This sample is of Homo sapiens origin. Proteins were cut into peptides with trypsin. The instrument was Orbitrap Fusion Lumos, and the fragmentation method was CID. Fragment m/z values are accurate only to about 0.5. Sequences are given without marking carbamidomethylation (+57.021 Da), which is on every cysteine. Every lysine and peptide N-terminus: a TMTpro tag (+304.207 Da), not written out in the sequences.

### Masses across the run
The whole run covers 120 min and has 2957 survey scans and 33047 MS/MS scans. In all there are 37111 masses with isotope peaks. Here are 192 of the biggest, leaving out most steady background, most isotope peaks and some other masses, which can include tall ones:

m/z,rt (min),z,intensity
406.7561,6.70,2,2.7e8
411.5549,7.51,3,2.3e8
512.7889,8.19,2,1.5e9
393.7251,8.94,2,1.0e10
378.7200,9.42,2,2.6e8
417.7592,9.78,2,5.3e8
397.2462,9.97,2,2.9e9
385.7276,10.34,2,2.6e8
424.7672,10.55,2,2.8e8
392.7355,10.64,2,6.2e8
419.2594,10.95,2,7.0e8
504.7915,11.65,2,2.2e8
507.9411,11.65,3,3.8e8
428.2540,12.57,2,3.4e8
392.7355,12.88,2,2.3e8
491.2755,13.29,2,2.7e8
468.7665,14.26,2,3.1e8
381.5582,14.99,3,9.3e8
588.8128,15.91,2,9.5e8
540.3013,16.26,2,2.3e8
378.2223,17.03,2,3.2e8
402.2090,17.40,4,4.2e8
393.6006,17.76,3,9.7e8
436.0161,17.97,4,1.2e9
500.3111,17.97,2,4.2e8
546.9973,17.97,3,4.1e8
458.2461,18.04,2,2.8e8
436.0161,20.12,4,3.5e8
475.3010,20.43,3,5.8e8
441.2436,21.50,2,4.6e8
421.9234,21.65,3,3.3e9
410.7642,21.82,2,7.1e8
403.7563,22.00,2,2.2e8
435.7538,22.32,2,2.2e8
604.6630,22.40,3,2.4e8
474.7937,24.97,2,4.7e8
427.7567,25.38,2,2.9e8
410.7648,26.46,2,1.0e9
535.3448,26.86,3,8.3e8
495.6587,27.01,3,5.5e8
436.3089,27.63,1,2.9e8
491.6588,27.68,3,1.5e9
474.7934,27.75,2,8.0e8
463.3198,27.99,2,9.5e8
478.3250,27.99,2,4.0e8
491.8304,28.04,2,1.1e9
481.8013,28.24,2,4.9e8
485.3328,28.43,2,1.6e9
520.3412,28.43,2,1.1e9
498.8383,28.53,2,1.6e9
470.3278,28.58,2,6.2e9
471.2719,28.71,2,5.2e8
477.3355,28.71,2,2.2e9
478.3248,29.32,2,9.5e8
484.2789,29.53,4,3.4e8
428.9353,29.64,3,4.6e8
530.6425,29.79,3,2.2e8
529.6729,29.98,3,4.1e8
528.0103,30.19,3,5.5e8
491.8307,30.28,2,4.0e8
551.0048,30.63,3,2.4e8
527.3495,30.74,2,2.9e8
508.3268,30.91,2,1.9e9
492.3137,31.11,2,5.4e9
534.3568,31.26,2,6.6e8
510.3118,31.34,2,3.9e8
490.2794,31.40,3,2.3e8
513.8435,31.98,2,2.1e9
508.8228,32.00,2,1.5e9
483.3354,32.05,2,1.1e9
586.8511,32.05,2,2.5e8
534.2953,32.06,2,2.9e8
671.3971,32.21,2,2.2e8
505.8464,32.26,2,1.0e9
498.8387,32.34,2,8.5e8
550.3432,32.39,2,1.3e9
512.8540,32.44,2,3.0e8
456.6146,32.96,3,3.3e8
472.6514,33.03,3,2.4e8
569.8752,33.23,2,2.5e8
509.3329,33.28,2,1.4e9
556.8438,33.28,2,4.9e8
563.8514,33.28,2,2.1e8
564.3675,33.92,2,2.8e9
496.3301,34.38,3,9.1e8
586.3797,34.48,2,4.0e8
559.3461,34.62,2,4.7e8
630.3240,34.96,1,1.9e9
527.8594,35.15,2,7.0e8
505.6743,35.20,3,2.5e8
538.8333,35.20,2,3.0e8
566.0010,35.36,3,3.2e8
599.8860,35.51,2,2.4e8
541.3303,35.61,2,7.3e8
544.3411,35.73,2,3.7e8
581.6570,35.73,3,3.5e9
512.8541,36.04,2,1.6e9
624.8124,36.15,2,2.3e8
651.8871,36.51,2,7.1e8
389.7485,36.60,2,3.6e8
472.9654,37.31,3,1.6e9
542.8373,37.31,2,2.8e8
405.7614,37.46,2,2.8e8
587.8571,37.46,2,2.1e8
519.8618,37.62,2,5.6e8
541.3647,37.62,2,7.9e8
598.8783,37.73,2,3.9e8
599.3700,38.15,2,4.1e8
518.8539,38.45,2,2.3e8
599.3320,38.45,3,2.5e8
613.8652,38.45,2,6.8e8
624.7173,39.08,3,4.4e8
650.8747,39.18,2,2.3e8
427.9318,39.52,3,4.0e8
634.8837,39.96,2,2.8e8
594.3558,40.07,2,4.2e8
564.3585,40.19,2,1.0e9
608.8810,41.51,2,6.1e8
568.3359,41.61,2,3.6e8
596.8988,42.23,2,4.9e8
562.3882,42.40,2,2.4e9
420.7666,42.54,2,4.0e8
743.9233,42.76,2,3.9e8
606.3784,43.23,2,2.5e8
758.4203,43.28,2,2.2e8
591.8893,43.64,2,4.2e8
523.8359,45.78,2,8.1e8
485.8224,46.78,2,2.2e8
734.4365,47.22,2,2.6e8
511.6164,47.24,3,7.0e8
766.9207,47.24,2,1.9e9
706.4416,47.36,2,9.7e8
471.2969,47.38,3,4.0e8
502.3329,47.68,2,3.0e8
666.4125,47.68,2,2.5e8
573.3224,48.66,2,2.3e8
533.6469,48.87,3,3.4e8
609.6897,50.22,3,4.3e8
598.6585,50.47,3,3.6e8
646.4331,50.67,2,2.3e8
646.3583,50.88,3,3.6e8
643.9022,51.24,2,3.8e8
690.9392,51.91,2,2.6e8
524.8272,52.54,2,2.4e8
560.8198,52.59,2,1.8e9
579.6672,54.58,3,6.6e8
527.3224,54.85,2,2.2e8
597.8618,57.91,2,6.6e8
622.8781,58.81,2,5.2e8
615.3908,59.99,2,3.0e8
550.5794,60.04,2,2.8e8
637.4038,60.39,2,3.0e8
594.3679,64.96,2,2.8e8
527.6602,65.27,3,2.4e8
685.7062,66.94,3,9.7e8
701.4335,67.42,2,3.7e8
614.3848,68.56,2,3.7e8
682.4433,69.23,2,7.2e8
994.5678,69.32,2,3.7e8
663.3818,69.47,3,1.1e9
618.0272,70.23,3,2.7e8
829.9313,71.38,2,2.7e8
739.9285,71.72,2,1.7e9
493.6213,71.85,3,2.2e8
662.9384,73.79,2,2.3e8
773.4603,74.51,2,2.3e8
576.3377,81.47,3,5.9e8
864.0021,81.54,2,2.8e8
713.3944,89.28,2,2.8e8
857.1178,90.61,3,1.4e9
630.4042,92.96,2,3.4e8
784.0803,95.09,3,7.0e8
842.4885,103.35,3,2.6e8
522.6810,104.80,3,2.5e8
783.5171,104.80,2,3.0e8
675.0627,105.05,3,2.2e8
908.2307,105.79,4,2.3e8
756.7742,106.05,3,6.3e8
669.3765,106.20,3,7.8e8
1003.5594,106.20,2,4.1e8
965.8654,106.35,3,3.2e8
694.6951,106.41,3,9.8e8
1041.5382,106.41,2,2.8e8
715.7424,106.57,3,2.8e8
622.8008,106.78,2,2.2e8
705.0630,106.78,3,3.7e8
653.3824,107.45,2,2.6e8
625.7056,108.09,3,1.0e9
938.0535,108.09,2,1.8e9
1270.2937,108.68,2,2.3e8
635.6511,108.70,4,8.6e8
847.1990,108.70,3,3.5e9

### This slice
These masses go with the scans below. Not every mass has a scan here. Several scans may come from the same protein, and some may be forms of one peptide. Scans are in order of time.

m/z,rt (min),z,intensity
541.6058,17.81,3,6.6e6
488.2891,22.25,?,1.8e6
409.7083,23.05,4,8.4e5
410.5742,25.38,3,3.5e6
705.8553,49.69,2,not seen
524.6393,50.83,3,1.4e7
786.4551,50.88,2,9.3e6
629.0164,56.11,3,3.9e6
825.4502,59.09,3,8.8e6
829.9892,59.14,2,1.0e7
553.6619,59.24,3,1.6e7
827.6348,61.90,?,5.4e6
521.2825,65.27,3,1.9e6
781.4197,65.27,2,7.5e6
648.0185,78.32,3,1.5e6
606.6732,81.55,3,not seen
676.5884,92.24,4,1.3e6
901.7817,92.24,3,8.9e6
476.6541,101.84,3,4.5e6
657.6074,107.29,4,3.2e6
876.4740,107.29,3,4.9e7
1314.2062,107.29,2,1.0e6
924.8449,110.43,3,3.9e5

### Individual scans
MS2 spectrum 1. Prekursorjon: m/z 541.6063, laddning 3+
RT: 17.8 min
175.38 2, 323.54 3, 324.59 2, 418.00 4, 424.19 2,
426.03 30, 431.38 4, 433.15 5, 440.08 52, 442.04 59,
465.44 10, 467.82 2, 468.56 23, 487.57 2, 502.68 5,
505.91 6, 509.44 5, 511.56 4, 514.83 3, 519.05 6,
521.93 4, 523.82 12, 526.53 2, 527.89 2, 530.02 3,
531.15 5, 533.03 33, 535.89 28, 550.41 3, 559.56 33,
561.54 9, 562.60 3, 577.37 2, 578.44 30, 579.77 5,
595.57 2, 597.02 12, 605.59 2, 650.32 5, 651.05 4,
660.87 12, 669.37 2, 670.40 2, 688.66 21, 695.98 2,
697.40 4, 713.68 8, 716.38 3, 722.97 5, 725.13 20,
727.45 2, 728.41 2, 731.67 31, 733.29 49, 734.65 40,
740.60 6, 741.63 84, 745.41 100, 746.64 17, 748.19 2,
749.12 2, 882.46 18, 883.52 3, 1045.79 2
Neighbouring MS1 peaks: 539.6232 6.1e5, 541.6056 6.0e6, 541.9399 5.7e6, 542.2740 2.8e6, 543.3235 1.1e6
First choice: CLYHGEGAQQR
Estimated probability: 0.99
Source protein: Exportin-1 (XPO1, O14980)
Fragment ions: 175.38 y1; 431.38 y3; 440.08 b4++; 442.04 y8++; 465.44 b1; 468.56 b5++; 533.03 b6++; 535.89 prec-H2O+++; 559.56 y5; 561.54 b7++; 578.44 b2; 597.02 b8++; 660.87 b9++; 688.66 y6; 713.68 a3; 725.13 b10++; 741.63 b3; 745.41 y7; 882.46 y8; 883.52 y8 M+1; 1045.79 y9

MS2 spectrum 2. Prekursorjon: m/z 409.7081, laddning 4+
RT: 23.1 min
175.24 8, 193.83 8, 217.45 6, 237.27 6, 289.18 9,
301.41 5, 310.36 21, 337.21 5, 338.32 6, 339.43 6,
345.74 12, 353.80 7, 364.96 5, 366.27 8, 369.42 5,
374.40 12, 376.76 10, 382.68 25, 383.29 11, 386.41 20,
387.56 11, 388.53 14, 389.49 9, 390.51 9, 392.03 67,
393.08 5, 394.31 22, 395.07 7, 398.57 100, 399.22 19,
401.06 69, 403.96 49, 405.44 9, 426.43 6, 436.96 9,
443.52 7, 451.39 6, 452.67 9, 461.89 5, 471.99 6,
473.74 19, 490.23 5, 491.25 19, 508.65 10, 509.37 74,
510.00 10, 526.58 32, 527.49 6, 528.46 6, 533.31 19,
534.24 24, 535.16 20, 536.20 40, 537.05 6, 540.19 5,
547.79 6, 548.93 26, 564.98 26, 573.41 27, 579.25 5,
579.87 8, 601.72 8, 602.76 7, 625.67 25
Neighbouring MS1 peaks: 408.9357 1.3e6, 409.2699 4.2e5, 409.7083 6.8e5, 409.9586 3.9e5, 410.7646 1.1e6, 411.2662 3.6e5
First choice: not identified

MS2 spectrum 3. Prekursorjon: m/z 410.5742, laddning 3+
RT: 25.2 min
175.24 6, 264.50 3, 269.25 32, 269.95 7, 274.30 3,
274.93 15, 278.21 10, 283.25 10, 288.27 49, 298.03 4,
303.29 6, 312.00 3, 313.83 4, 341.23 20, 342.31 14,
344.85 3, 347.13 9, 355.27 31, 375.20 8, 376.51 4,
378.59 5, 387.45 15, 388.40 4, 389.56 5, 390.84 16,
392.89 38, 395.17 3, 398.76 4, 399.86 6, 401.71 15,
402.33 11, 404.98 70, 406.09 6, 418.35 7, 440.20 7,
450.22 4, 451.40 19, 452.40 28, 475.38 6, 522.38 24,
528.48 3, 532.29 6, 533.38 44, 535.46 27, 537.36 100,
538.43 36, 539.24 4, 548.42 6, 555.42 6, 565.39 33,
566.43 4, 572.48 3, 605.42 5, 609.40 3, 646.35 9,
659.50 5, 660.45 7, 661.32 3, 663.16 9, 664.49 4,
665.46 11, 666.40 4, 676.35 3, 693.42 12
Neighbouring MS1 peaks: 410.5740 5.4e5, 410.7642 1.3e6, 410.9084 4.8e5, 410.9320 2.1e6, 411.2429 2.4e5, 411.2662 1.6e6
First choice: FLQPHQR
Estimated probability: 0.98
Source protein: Protein SDA1 homolog (SDAD1, Q9NVU7)
Fragment ions: 175.24 y1; 269.25 y4++; 283.25 b2++; 303.29 y2; 404.98 prec-H2O+++; 440.20 y3; 452.40 b1; 537.36 y4; 538.43 y4 M+1; 565.39 b2; 566.43 b2 M+1; 665.46 y5 or a3; 693.42 b3

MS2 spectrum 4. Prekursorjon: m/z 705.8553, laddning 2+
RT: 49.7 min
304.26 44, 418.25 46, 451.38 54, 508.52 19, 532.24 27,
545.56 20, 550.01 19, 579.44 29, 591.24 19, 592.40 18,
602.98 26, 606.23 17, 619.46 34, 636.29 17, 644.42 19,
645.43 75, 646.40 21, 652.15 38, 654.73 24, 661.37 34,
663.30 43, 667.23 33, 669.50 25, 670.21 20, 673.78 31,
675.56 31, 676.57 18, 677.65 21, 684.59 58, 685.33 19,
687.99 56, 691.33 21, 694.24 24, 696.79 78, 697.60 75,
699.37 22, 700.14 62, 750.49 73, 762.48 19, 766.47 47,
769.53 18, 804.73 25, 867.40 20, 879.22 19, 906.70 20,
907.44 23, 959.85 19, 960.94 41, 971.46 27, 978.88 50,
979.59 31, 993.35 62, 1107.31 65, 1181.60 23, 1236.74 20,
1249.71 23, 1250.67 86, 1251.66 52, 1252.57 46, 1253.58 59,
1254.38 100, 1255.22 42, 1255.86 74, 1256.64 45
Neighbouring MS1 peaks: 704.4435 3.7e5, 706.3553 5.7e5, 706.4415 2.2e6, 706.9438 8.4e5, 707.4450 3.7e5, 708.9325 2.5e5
First choice: LNSMPMEER
Estimated probability: 0.99
Source protein: Protein SDA1 homolog (SDAD1, Q9NVU7)
Fragment ions: 304.26 y2; 418.25 b1; 532.24 b2; 591.24 a3; 619.46 b3; 661.37 y5; 696.79 prec-H2O++; 750.49 b4; 879.22 y7; 993.35 y8; 1236.74 b8

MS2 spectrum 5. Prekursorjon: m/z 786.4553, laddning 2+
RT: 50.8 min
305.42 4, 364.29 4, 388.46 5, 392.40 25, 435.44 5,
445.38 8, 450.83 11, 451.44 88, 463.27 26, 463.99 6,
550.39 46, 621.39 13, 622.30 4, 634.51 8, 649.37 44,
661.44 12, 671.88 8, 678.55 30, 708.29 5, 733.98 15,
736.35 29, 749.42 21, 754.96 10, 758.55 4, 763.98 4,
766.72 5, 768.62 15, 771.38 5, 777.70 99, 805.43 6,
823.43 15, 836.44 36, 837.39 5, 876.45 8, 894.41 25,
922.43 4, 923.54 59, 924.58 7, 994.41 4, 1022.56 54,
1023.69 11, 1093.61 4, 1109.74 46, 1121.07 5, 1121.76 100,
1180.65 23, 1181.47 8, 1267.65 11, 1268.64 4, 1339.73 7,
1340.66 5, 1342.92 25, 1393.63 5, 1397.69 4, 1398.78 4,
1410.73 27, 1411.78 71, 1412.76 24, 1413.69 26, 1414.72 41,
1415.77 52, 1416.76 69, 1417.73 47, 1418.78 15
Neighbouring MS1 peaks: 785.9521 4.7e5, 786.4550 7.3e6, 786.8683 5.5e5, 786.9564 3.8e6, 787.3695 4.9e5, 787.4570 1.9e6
First choice: SAWSSAQVK
Estimated probability: 0.99
Source protein: Neutral cholesterol ester hydrolase 1 (NCEH1, Q6PIU2)
Fragment ions: 364.29 a1; 392.40 b1; 435.44 a2; 445.38 b2-H2O; 451.44 y1; 463.27 b2; 550.39 y2; 621.39 a3; 649.37 b3; 661.44 y3-NH3; 678.55 y3; 736.35 b4; 749.42 y4; 777.70 prec-H2O++; 805.43 b5-H2O; 823.43 b5; 836.44 y5; 837.39 y5 M+1; 876.45 b6-H2O; 894.41 b6; 923.54 y6; 924.58 y6 M+1; 1022.56 b7; 1023.69 b7 M+1; 1093.61 a8; 1109.74 y7; 1121.76 b8; 1180.65 y8; 1181.47 y8 M+1

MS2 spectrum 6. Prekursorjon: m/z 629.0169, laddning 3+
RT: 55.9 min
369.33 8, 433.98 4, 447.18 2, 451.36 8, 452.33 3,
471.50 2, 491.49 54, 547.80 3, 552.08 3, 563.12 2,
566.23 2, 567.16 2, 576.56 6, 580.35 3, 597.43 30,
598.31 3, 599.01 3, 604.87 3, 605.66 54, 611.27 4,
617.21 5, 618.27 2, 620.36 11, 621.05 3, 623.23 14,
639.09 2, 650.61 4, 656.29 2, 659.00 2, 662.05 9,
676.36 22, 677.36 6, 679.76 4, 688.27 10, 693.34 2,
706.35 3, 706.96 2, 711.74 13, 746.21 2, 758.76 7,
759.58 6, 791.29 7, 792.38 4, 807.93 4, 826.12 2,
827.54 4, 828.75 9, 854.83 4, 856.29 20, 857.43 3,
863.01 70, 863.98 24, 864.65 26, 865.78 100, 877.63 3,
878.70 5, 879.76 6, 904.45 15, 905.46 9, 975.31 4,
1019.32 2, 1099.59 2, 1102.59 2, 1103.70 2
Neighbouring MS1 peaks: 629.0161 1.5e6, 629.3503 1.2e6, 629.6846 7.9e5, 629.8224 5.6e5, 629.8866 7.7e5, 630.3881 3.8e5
First choice: KEDLDIVCER
Estimated probability: 0.99
Source protein: DNA mismatch repair protein Mlh1 (MLH1, P40692)
Fragment ions: 369.33 b1++; 447.18 y3-NH3; 491.49 b3++; 563.12 y4; 605.66 b5++; 623.23 prec-H2O+++; 662.05 b6++; 676.36 y5; 677.36 y5 M+1; 711.74 b7++; 856.29 b9++; 904.45 y7; 905.46 y7 M+1

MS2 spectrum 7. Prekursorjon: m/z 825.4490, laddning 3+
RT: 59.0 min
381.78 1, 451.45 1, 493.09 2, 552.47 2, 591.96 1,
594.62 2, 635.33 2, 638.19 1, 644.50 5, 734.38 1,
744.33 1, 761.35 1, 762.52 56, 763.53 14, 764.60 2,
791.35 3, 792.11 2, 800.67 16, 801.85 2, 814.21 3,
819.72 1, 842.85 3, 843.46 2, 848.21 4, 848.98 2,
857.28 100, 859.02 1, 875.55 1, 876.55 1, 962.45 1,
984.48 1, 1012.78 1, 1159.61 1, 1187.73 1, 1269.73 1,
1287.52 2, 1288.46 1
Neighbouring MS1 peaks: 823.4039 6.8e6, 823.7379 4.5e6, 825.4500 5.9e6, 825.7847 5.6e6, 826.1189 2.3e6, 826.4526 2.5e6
First choice: QEGHLDSESPTNIPLTK
Estimated probability: 0.90
Source protein: Pleckstrin homology domain-containing family G member 2 (PLEKHG2, Q9H7P9)
Fragment ions: 644.50 b9++; 762.52 y4; 763.53 y4 M+1; 791.35 b12-H2O++; 800.67 b12++; 848.21 b13-H2O++; 857.28 b13++; 1187.73 y8

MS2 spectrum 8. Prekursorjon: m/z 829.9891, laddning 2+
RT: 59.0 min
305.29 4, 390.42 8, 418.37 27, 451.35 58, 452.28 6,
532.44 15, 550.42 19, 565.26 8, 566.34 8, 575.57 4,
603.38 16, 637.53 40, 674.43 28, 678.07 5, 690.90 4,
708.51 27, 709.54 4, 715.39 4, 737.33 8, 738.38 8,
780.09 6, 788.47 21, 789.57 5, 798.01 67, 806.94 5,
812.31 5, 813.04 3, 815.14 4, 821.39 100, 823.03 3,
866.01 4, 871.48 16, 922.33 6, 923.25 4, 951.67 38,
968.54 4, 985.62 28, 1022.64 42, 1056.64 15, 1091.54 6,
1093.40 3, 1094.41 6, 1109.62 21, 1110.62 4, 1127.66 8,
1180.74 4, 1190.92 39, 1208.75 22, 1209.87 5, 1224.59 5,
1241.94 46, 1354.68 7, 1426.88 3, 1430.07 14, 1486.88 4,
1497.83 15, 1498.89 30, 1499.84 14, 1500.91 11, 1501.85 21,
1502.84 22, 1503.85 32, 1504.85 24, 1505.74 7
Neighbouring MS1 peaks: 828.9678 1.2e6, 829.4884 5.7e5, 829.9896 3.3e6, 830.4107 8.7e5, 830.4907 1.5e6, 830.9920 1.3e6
First choice: INAANYASVK
Estimated probability: 0.99
Source protein: Putative protein-lysine deacylase ABHD14B (ABHD14B, Q96IU4)
Fragment ions: 390.42 a1; 418.37 b1; 451.35 y1; 452.28 y1 M+1; 532.44 b2; 550.42 y2; 575.57 a3; 603.38 b3; 637.53 y3; 674.43 b4; 708.51 y4; 709.54 y4 M+1; 788.47 b5; 789.57 b5 M+1; 821.39 prec-H2O++; 871.48 y5; 951.67 b6; 968.54 y6-NH3; 985.62 y6; 1022.64 b7; 1056.64 y7; 1091.54 b8-H2O; 1109.62 b8; 1127.66 y8; 1180.74 a9; 1208.75 b9; 1209.87 b9 M+1; 1241.94 y9

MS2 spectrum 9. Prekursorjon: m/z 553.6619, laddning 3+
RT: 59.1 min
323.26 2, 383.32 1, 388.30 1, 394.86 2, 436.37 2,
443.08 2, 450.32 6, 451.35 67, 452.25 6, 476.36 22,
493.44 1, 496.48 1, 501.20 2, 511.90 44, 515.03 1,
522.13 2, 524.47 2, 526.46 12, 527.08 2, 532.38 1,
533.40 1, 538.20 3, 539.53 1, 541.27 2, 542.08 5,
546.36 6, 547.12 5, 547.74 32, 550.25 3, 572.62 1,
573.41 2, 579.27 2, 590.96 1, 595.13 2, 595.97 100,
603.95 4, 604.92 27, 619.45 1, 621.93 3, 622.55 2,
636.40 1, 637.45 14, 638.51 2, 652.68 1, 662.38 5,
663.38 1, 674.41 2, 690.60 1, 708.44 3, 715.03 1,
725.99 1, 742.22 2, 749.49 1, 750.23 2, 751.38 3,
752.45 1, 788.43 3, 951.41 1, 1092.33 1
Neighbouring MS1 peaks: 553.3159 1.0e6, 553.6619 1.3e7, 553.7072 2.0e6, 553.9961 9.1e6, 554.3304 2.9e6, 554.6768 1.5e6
The same neutral mass as scan 8, in a different charge state and at about the same time. Recurring here: that scan's b5, y1, y2, y3 and y4.
First choice: INAANYASVK
Estimated probability: 0.99
Source protein: Putative protein-lysine deacylase ABHD14B (ABHD14B, Q96IU4)
Fragment ions: 436.37 y5++; 451.35 y1; 452.25 y1 M+1; 476.36 b6++; 511.90 b7++; 546.36 b8-H2O++; 547.74 prec-H2O+++; 550.25 y2; 595.97 b9-H2O++; 604.92 b9++; 637.45 y3; 638.51 y3 M+1; 708.44 y4; 788.43 b5

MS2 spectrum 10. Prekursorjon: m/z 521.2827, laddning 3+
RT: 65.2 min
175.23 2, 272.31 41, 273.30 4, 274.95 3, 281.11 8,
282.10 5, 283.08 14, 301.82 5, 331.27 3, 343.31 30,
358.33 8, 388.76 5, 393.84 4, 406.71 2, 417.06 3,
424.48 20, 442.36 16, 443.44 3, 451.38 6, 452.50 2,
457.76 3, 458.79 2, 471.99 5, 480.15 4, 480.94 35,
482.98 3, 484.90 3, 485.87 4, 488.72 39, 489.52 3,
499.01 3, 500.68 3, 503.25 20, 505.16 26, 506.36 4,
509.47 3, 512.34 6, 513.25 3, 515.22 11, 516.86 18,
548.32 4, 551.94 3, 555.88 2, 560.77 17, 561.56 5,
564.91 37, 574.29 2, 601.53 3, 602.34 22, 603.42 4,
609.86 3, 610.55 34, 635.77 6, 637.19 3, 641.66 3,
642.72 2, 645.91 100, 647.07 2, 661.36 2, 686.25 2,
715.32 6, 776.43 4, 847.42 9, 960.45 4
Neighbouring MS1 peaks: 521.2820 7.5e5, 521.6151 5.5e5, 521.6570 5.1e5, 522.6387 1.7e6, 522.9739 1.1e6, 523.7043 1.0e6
First choice: GADIDALCVAPR
Estimated probability: 0.99
Source protein: Poly(A) polymerase alpha (PAPOLA, P51003) (or a close relative)
Fragment ions: 175.23 y1; 272.31 y2; 343.31 y3; 358.33 y6++; 393.84 y7++; 424.48 b6++; 442.36 y4; 443.44 y4 M+1; 451.38 y8++; 480.94 b7++; 548.32 b3; 560.77 b8++; 564.91 y10++; 602.34 y5; 603.42 y5 M+1; 610.55 b9++; 645.91 b10++; 661.36 b4; 715.32 y6; 776.43 b5; 847.42 b6; 960.45 b7

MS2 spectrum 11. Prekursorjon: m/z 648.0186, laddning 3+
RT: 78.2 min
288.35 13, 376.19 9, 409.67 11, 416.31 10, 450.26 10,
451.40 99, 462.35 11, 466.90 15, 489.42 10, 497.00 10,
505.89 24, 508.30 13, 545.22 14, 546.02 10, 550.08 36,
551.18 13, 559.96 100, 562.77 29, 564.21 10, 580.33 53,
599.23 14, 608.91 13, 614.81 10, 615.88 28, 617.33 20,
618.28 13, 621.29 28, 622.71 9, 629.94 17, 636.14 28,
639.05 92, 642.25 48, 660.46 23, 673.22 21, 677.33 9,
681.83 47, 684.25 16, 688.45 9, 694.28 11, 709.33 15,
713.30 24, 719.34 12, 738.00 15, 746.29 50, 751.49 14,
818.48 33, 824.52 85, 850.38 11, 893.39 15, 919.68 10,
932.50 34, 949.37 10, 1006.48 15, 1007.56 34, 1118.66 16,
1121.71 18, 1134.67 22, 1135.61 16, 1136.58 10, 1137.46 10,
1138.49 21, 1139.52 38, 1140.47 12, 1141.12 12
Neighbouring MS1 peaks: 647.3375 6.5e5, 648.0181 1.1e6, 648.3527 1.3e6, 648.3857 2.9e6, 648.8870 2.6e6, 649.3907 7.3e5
First choice: LATEVNWDEEK
Estimated probability: 0.99
Source protein: DNA mismatch repair protein Mlh1 (MLH1, P40692)
Fragment ions: 409.67 b5++; 451.40 y1; 466.90 b6++; 489.42 b2; 505.89 y5++; 559.96 b7++; 562.77 y6++; 580.33 y2; 617.33 b8++; 642.25 prec-H2O+++; 677.33 y8++; 681.83 b9++; 709.33 y3; 719.34 b4; 746.29 b10++; 818.48 b5; 824.52 y4; 932.50 b6; 1118.66 b7

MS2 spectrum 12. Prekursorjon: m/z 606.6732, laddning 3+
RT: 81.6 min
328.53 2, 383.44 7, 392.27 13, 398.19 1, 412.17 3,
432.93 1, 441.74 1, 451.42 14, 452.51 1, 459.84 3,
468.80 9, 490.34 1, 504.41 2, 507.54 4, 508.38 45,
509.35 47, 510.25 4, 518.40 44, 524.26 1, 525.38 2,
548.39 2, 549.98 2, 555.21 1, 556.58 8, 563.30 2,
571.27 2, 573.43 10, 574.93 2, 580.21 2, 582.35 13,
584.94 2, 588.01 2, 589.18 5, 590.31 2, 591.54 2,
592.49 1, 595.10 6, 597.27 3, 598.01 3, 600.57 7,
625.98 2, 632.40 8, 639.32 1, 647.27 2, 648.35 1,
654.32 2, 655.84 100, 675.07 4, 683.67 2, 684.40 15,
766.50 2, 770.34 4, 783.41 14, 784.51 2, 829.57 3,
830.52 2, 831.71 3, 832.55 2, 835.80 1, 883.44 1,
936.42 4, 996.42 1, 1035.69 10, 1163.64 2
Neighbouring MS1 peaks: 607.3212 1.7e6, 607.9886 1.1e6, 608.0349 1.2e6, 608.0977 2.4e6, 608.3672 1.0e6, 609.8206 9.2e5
First choice: NGIMDTVQFGK
Estimated probability: 0.99
Source protein: MICOS complex subunit MIC27 (APOOL, Q6UXV4)
Fragment ions: 392.27 y4++; 451.42 y1; 452.51 y1 M+1; 459.84 b6-H2O++; 468.80 b6++; 508.38 y2; 509.35 b7-H2O++; 518.40 b7++; 573.43 b8-H2O++; 582.35 b8++; 655.84 b9++; 684.40 b10++; 766.50 y4-NH3; 783.41 y4; 784.51 y4 M+1; 936.42 b6; 1035.69 b7; 1163.64 b8

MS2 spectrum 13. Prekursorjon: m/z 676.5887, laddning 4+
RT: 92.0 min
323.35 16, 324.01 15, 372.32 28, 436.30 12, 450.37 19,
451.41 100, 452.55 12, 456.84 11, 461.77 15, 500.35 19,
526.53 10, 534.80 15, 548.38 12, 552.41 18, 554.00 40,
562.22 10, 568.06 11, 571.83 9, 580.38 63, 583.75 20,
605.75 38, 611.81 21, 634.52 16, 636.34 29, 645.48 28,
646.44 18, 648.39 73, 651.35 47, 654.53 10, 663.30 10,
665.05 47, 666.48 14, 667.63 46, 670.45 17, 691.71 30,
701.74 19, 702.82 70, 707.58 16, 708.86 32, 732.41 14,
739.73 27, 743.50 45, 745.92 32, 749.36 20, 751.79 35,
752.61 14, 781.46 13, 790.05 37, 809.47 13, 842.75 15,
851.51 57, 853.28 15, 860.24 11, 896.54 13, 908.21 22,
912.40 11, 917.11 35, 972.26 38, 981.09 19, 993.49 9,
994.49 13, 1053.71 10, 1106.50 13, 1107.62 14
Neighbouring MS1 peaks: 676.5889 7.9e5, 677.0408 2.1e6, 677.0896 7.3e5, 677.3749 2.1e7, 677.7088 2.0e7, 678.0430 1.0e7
First choice: DTLDYSSNTMESALQYEK
Estimated probability: 0.99
Source protein: Cysteine--tRNA ligase, cytoplasmic (CARS1, P49589)
Fragment ions: 372.32 y3++; 451.41 y1; 452.55 y1 M+1; 580.38 y2; 634.52 b3; 651.35 b9++; 743.50 y3; 749.36 b4; 781.46 b11++; 809.47 y11++; 851.51 b13-H2O++; 853.28 y12++; 896.54 y13++; 908.21 b14-H2O++; 912.40 b5; 917.11 b14++; 972.26 b15-H2O++; 981.09 b15++; 1053.71 b16-H2O++

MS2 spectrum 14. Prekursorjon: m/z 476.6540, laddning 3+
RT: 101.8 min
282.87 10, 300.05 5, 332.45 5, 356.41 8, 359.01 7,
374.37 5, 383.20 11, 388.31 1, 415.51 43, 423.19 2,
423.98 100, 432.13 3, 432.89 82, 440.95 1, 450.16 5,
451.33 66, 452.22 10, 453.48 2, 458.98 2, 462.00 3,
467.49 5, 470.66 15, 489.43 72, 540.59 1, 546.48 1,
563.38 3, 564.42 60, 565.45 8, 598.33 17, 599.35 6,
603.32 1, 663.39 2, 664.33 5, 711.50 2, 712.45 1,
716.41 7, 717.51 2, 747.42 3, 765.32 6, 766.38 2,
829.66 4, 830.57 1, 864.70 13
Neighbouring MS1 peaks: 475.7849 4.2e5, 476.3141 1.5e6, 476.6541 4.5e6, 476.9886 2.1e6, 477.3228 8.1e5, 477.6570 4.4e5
First choice: FLVTVIK
Estimated probability: 0.55
Other candidates: FISLVLK 0.40
Source protein: Exportin-1 (XPO1, O14980), if the peptide is right
Fragment ions (best match): 282.87 y2++; 383.20 b4++ or y4++; 451.33 y1; 470.66 prec-H2O+++; 564.42 y2; 664.33 b3; 765.32 b4; 766.38 b4 M+1; 864.70 b5

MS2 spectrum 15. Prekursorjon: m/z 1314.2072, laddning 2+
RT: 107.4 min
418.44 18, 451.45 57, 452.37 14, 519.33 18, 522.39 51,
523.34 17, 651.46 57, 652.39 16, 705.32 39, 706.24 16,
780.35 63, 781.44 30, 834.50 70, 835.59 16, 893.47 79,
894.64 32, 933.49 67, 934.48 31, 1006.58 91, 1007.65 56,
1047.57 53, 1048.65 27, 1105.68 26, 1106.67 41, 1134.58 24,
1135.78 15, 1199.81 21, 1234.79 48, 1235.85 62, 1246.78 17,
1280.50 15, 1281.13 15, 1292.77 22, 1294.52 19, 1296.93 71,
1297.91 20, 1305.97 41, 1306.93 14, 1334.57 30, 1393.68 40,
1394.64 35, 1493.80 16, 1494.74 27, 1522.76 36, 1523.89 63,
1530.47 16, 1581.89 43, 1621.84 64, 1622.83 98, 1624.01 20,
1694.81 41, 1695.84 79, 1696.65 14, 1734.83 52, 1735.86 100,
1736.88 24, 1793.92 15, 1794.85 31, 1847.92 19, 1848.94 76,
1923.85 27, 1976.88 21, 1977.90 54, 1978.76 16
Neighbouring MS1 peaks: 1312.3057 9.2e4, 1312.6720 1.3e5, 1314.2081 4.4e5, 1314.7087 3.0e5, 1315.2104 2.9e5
First choice: LTGEEVNSCVEVLLEEAK
Estimated probability: 0.99
Source protein: Cysteine--tRNA ligase, cytoplasmic (CARS1, P49589)
Fragment ions: 418.44 b1; 451.45 y1; 452.37 y1 M+1; 519.33 b2; 522.39 y2; 523.34 y2 M+1; 651.46 y3; 652.39 y3 M+1; 705.32 b4; 706.24 b4 M+1; 780.35 y4; 781.44 y4 M+1; 834.50 b5; 835.59 b5 M+1; 893.47 y5; 894.64 y5 M+1; 933.49 b6; 934.48 b6 M+1; 1006.58 y6; 1007.65 y6 M+1; 1047.57 b7; 1048.65 b7 M+1; 1105.68 y7; 1134.58 b8; 1135.78 b8 M+1; 1234.79 y8; 1294.52 b9; 1393.68 b10; 1394.64 b10 M+1; 1493.80 y10; 1494.74 a11; 1522.76 b11; 1621.84 b12; 1694.81 y12; 1734.83 b13; 1793.92 y13; 1847.92 b14; 1976.88 b15

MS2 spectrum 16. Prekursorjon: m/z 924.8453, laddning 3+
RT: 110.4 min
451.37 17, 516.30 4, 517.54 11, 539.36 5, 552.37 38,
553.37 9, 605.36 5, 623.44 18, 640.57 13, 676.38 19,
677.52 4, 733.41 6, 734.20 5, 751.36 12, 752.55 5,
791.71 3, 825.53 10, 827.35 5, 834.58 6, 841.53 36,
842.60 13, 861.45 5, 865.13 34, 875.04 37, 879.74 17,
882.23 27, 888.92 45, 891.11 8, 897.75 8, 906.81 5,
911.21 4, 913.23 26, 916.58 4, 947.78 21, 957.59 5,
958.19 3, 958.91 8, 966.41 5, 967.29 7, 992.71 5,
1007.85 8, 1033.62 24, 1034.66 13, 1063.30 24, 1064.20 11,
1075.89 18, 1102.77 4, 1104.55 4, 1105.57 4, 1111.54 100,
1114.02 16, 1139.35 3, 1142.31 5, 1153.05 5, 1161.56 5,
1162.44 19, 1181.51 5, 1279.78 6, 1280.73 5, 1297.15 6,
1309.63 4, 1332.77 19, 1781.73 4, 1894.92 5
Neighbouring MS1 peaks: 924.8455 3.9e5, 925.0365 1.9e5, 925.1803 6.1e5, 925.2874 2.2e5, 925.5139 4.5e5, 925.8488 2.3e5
First choice: YM[Oxidation]LLPNQVWDSIIQQATK
Estimated probability: 0.99
Source protein: Exportin-1 (XPO1, O14980)
Fragment ions: 451.37 y1; 552.37 y2; 553.37 y2 M+1; 605.36 y3-H2O; 623.44 y3; 640.57 b8++; 751.36 y4; 752.55 y4 M+1; 825.53 b11-H2O++; 834.58 b11++; 841.53 b4; 842.60 b4 M+1; 879.74 y5; 882.23 b12-H2O++; 891.11 b12++; 947.78 b13++; 957.59 y14-H2O++; 992.71 y6; 1075.89 b15++; 1111.54 b16++; 1161.56 b17++; 1279.78 b8; 1280.73 b8 M+1

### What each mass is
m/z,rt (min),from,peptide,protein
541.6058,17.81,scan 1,CLYHGEGAQQR,XPO1
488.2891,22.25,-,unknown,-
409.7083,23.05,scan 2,unknown,-
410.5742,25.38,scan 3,FLQPHQR,SDAD1
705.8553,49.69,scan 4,LNSMPMEER,SDAD1
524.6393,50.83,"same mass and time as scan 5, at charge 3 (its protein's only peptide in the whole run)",SAWSSAQVK,NCEH1 (rests on one peptide)
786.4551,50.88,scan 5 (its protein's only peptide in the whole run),SAWSSAQVK,NCEH1 (rests on one peptide)
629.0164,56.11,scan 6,KEDLDIVCER,MLH1
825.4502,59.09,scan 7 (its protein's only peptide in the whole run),QEGHLDSESPTNIPLTK,PLEKHG2 (rests on one peptide)
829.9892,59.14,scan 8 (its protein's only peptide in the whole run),INAANYASVK,ABHD14B (rests on one peptide)
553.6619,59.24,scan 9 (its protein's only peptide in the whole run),INAANYASVK,ABHD14B (rests on one peptide)
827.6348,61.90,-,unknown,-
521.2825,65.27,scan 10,GADIDALCVAPR,PAPOLA (or a close relative)
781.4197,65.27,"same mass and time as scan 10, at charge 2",GADIDALCVAPR,PAPOLA (or a close relative)
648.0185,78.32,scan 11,LATEVNWDEEK,MLH1
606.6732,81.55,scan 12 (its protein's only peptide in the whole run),NGIMDTVQFGK,APOOL (rests on one peptide)
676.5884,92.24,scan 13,DTLDYSSNTMESALQYEK,CARS1
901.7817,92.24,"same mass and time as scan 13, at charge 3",DTLDYSSNTMESALQYEK,CARS1
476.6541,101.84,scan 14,FLVTVIK (uncertain),"XPO1, if the peptide is right"
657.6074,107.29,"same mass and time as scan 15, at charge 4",LTGEEVNSCVEVLLEEAK,CARS1
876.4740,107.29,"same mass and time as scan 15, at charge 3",LTGEEVNSCVEVLLEEAK,CARS1
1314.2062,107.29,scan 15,LTGEEVNSCVEVLLEEAK,CARS1
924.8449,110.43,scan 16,YM[Oxidation]LLPNQVWDSIIQQATK,XPO1

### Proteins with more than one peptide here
- Scans 1 and 16: 2 peptides of Exportin-1 (XPO1, O14980). These scans cover residues 34-44 and 657-674 of its 1071 residues. Scan 14 may belong here too.
- Scans 3 and 4: 2 peptides of Protein SDA1 homolog (SDAD1, Q9NVU7). These scans cover residues 342-348 and 530-538 of its 687 residues.
- Scans 6 and 11: 2 peptides of DNA mismatch repair protein Mlh1 (MLH1, P40692). These scans cover residues 70-79 and 660-670 of its 756 residues.
- Scans 13 and 15: 2 peptides of Cysteine--tRNA ligase, cytoplasmic (CARS1, P49589). These scans cover residues 174-191 and 440-457 of its 748 residues.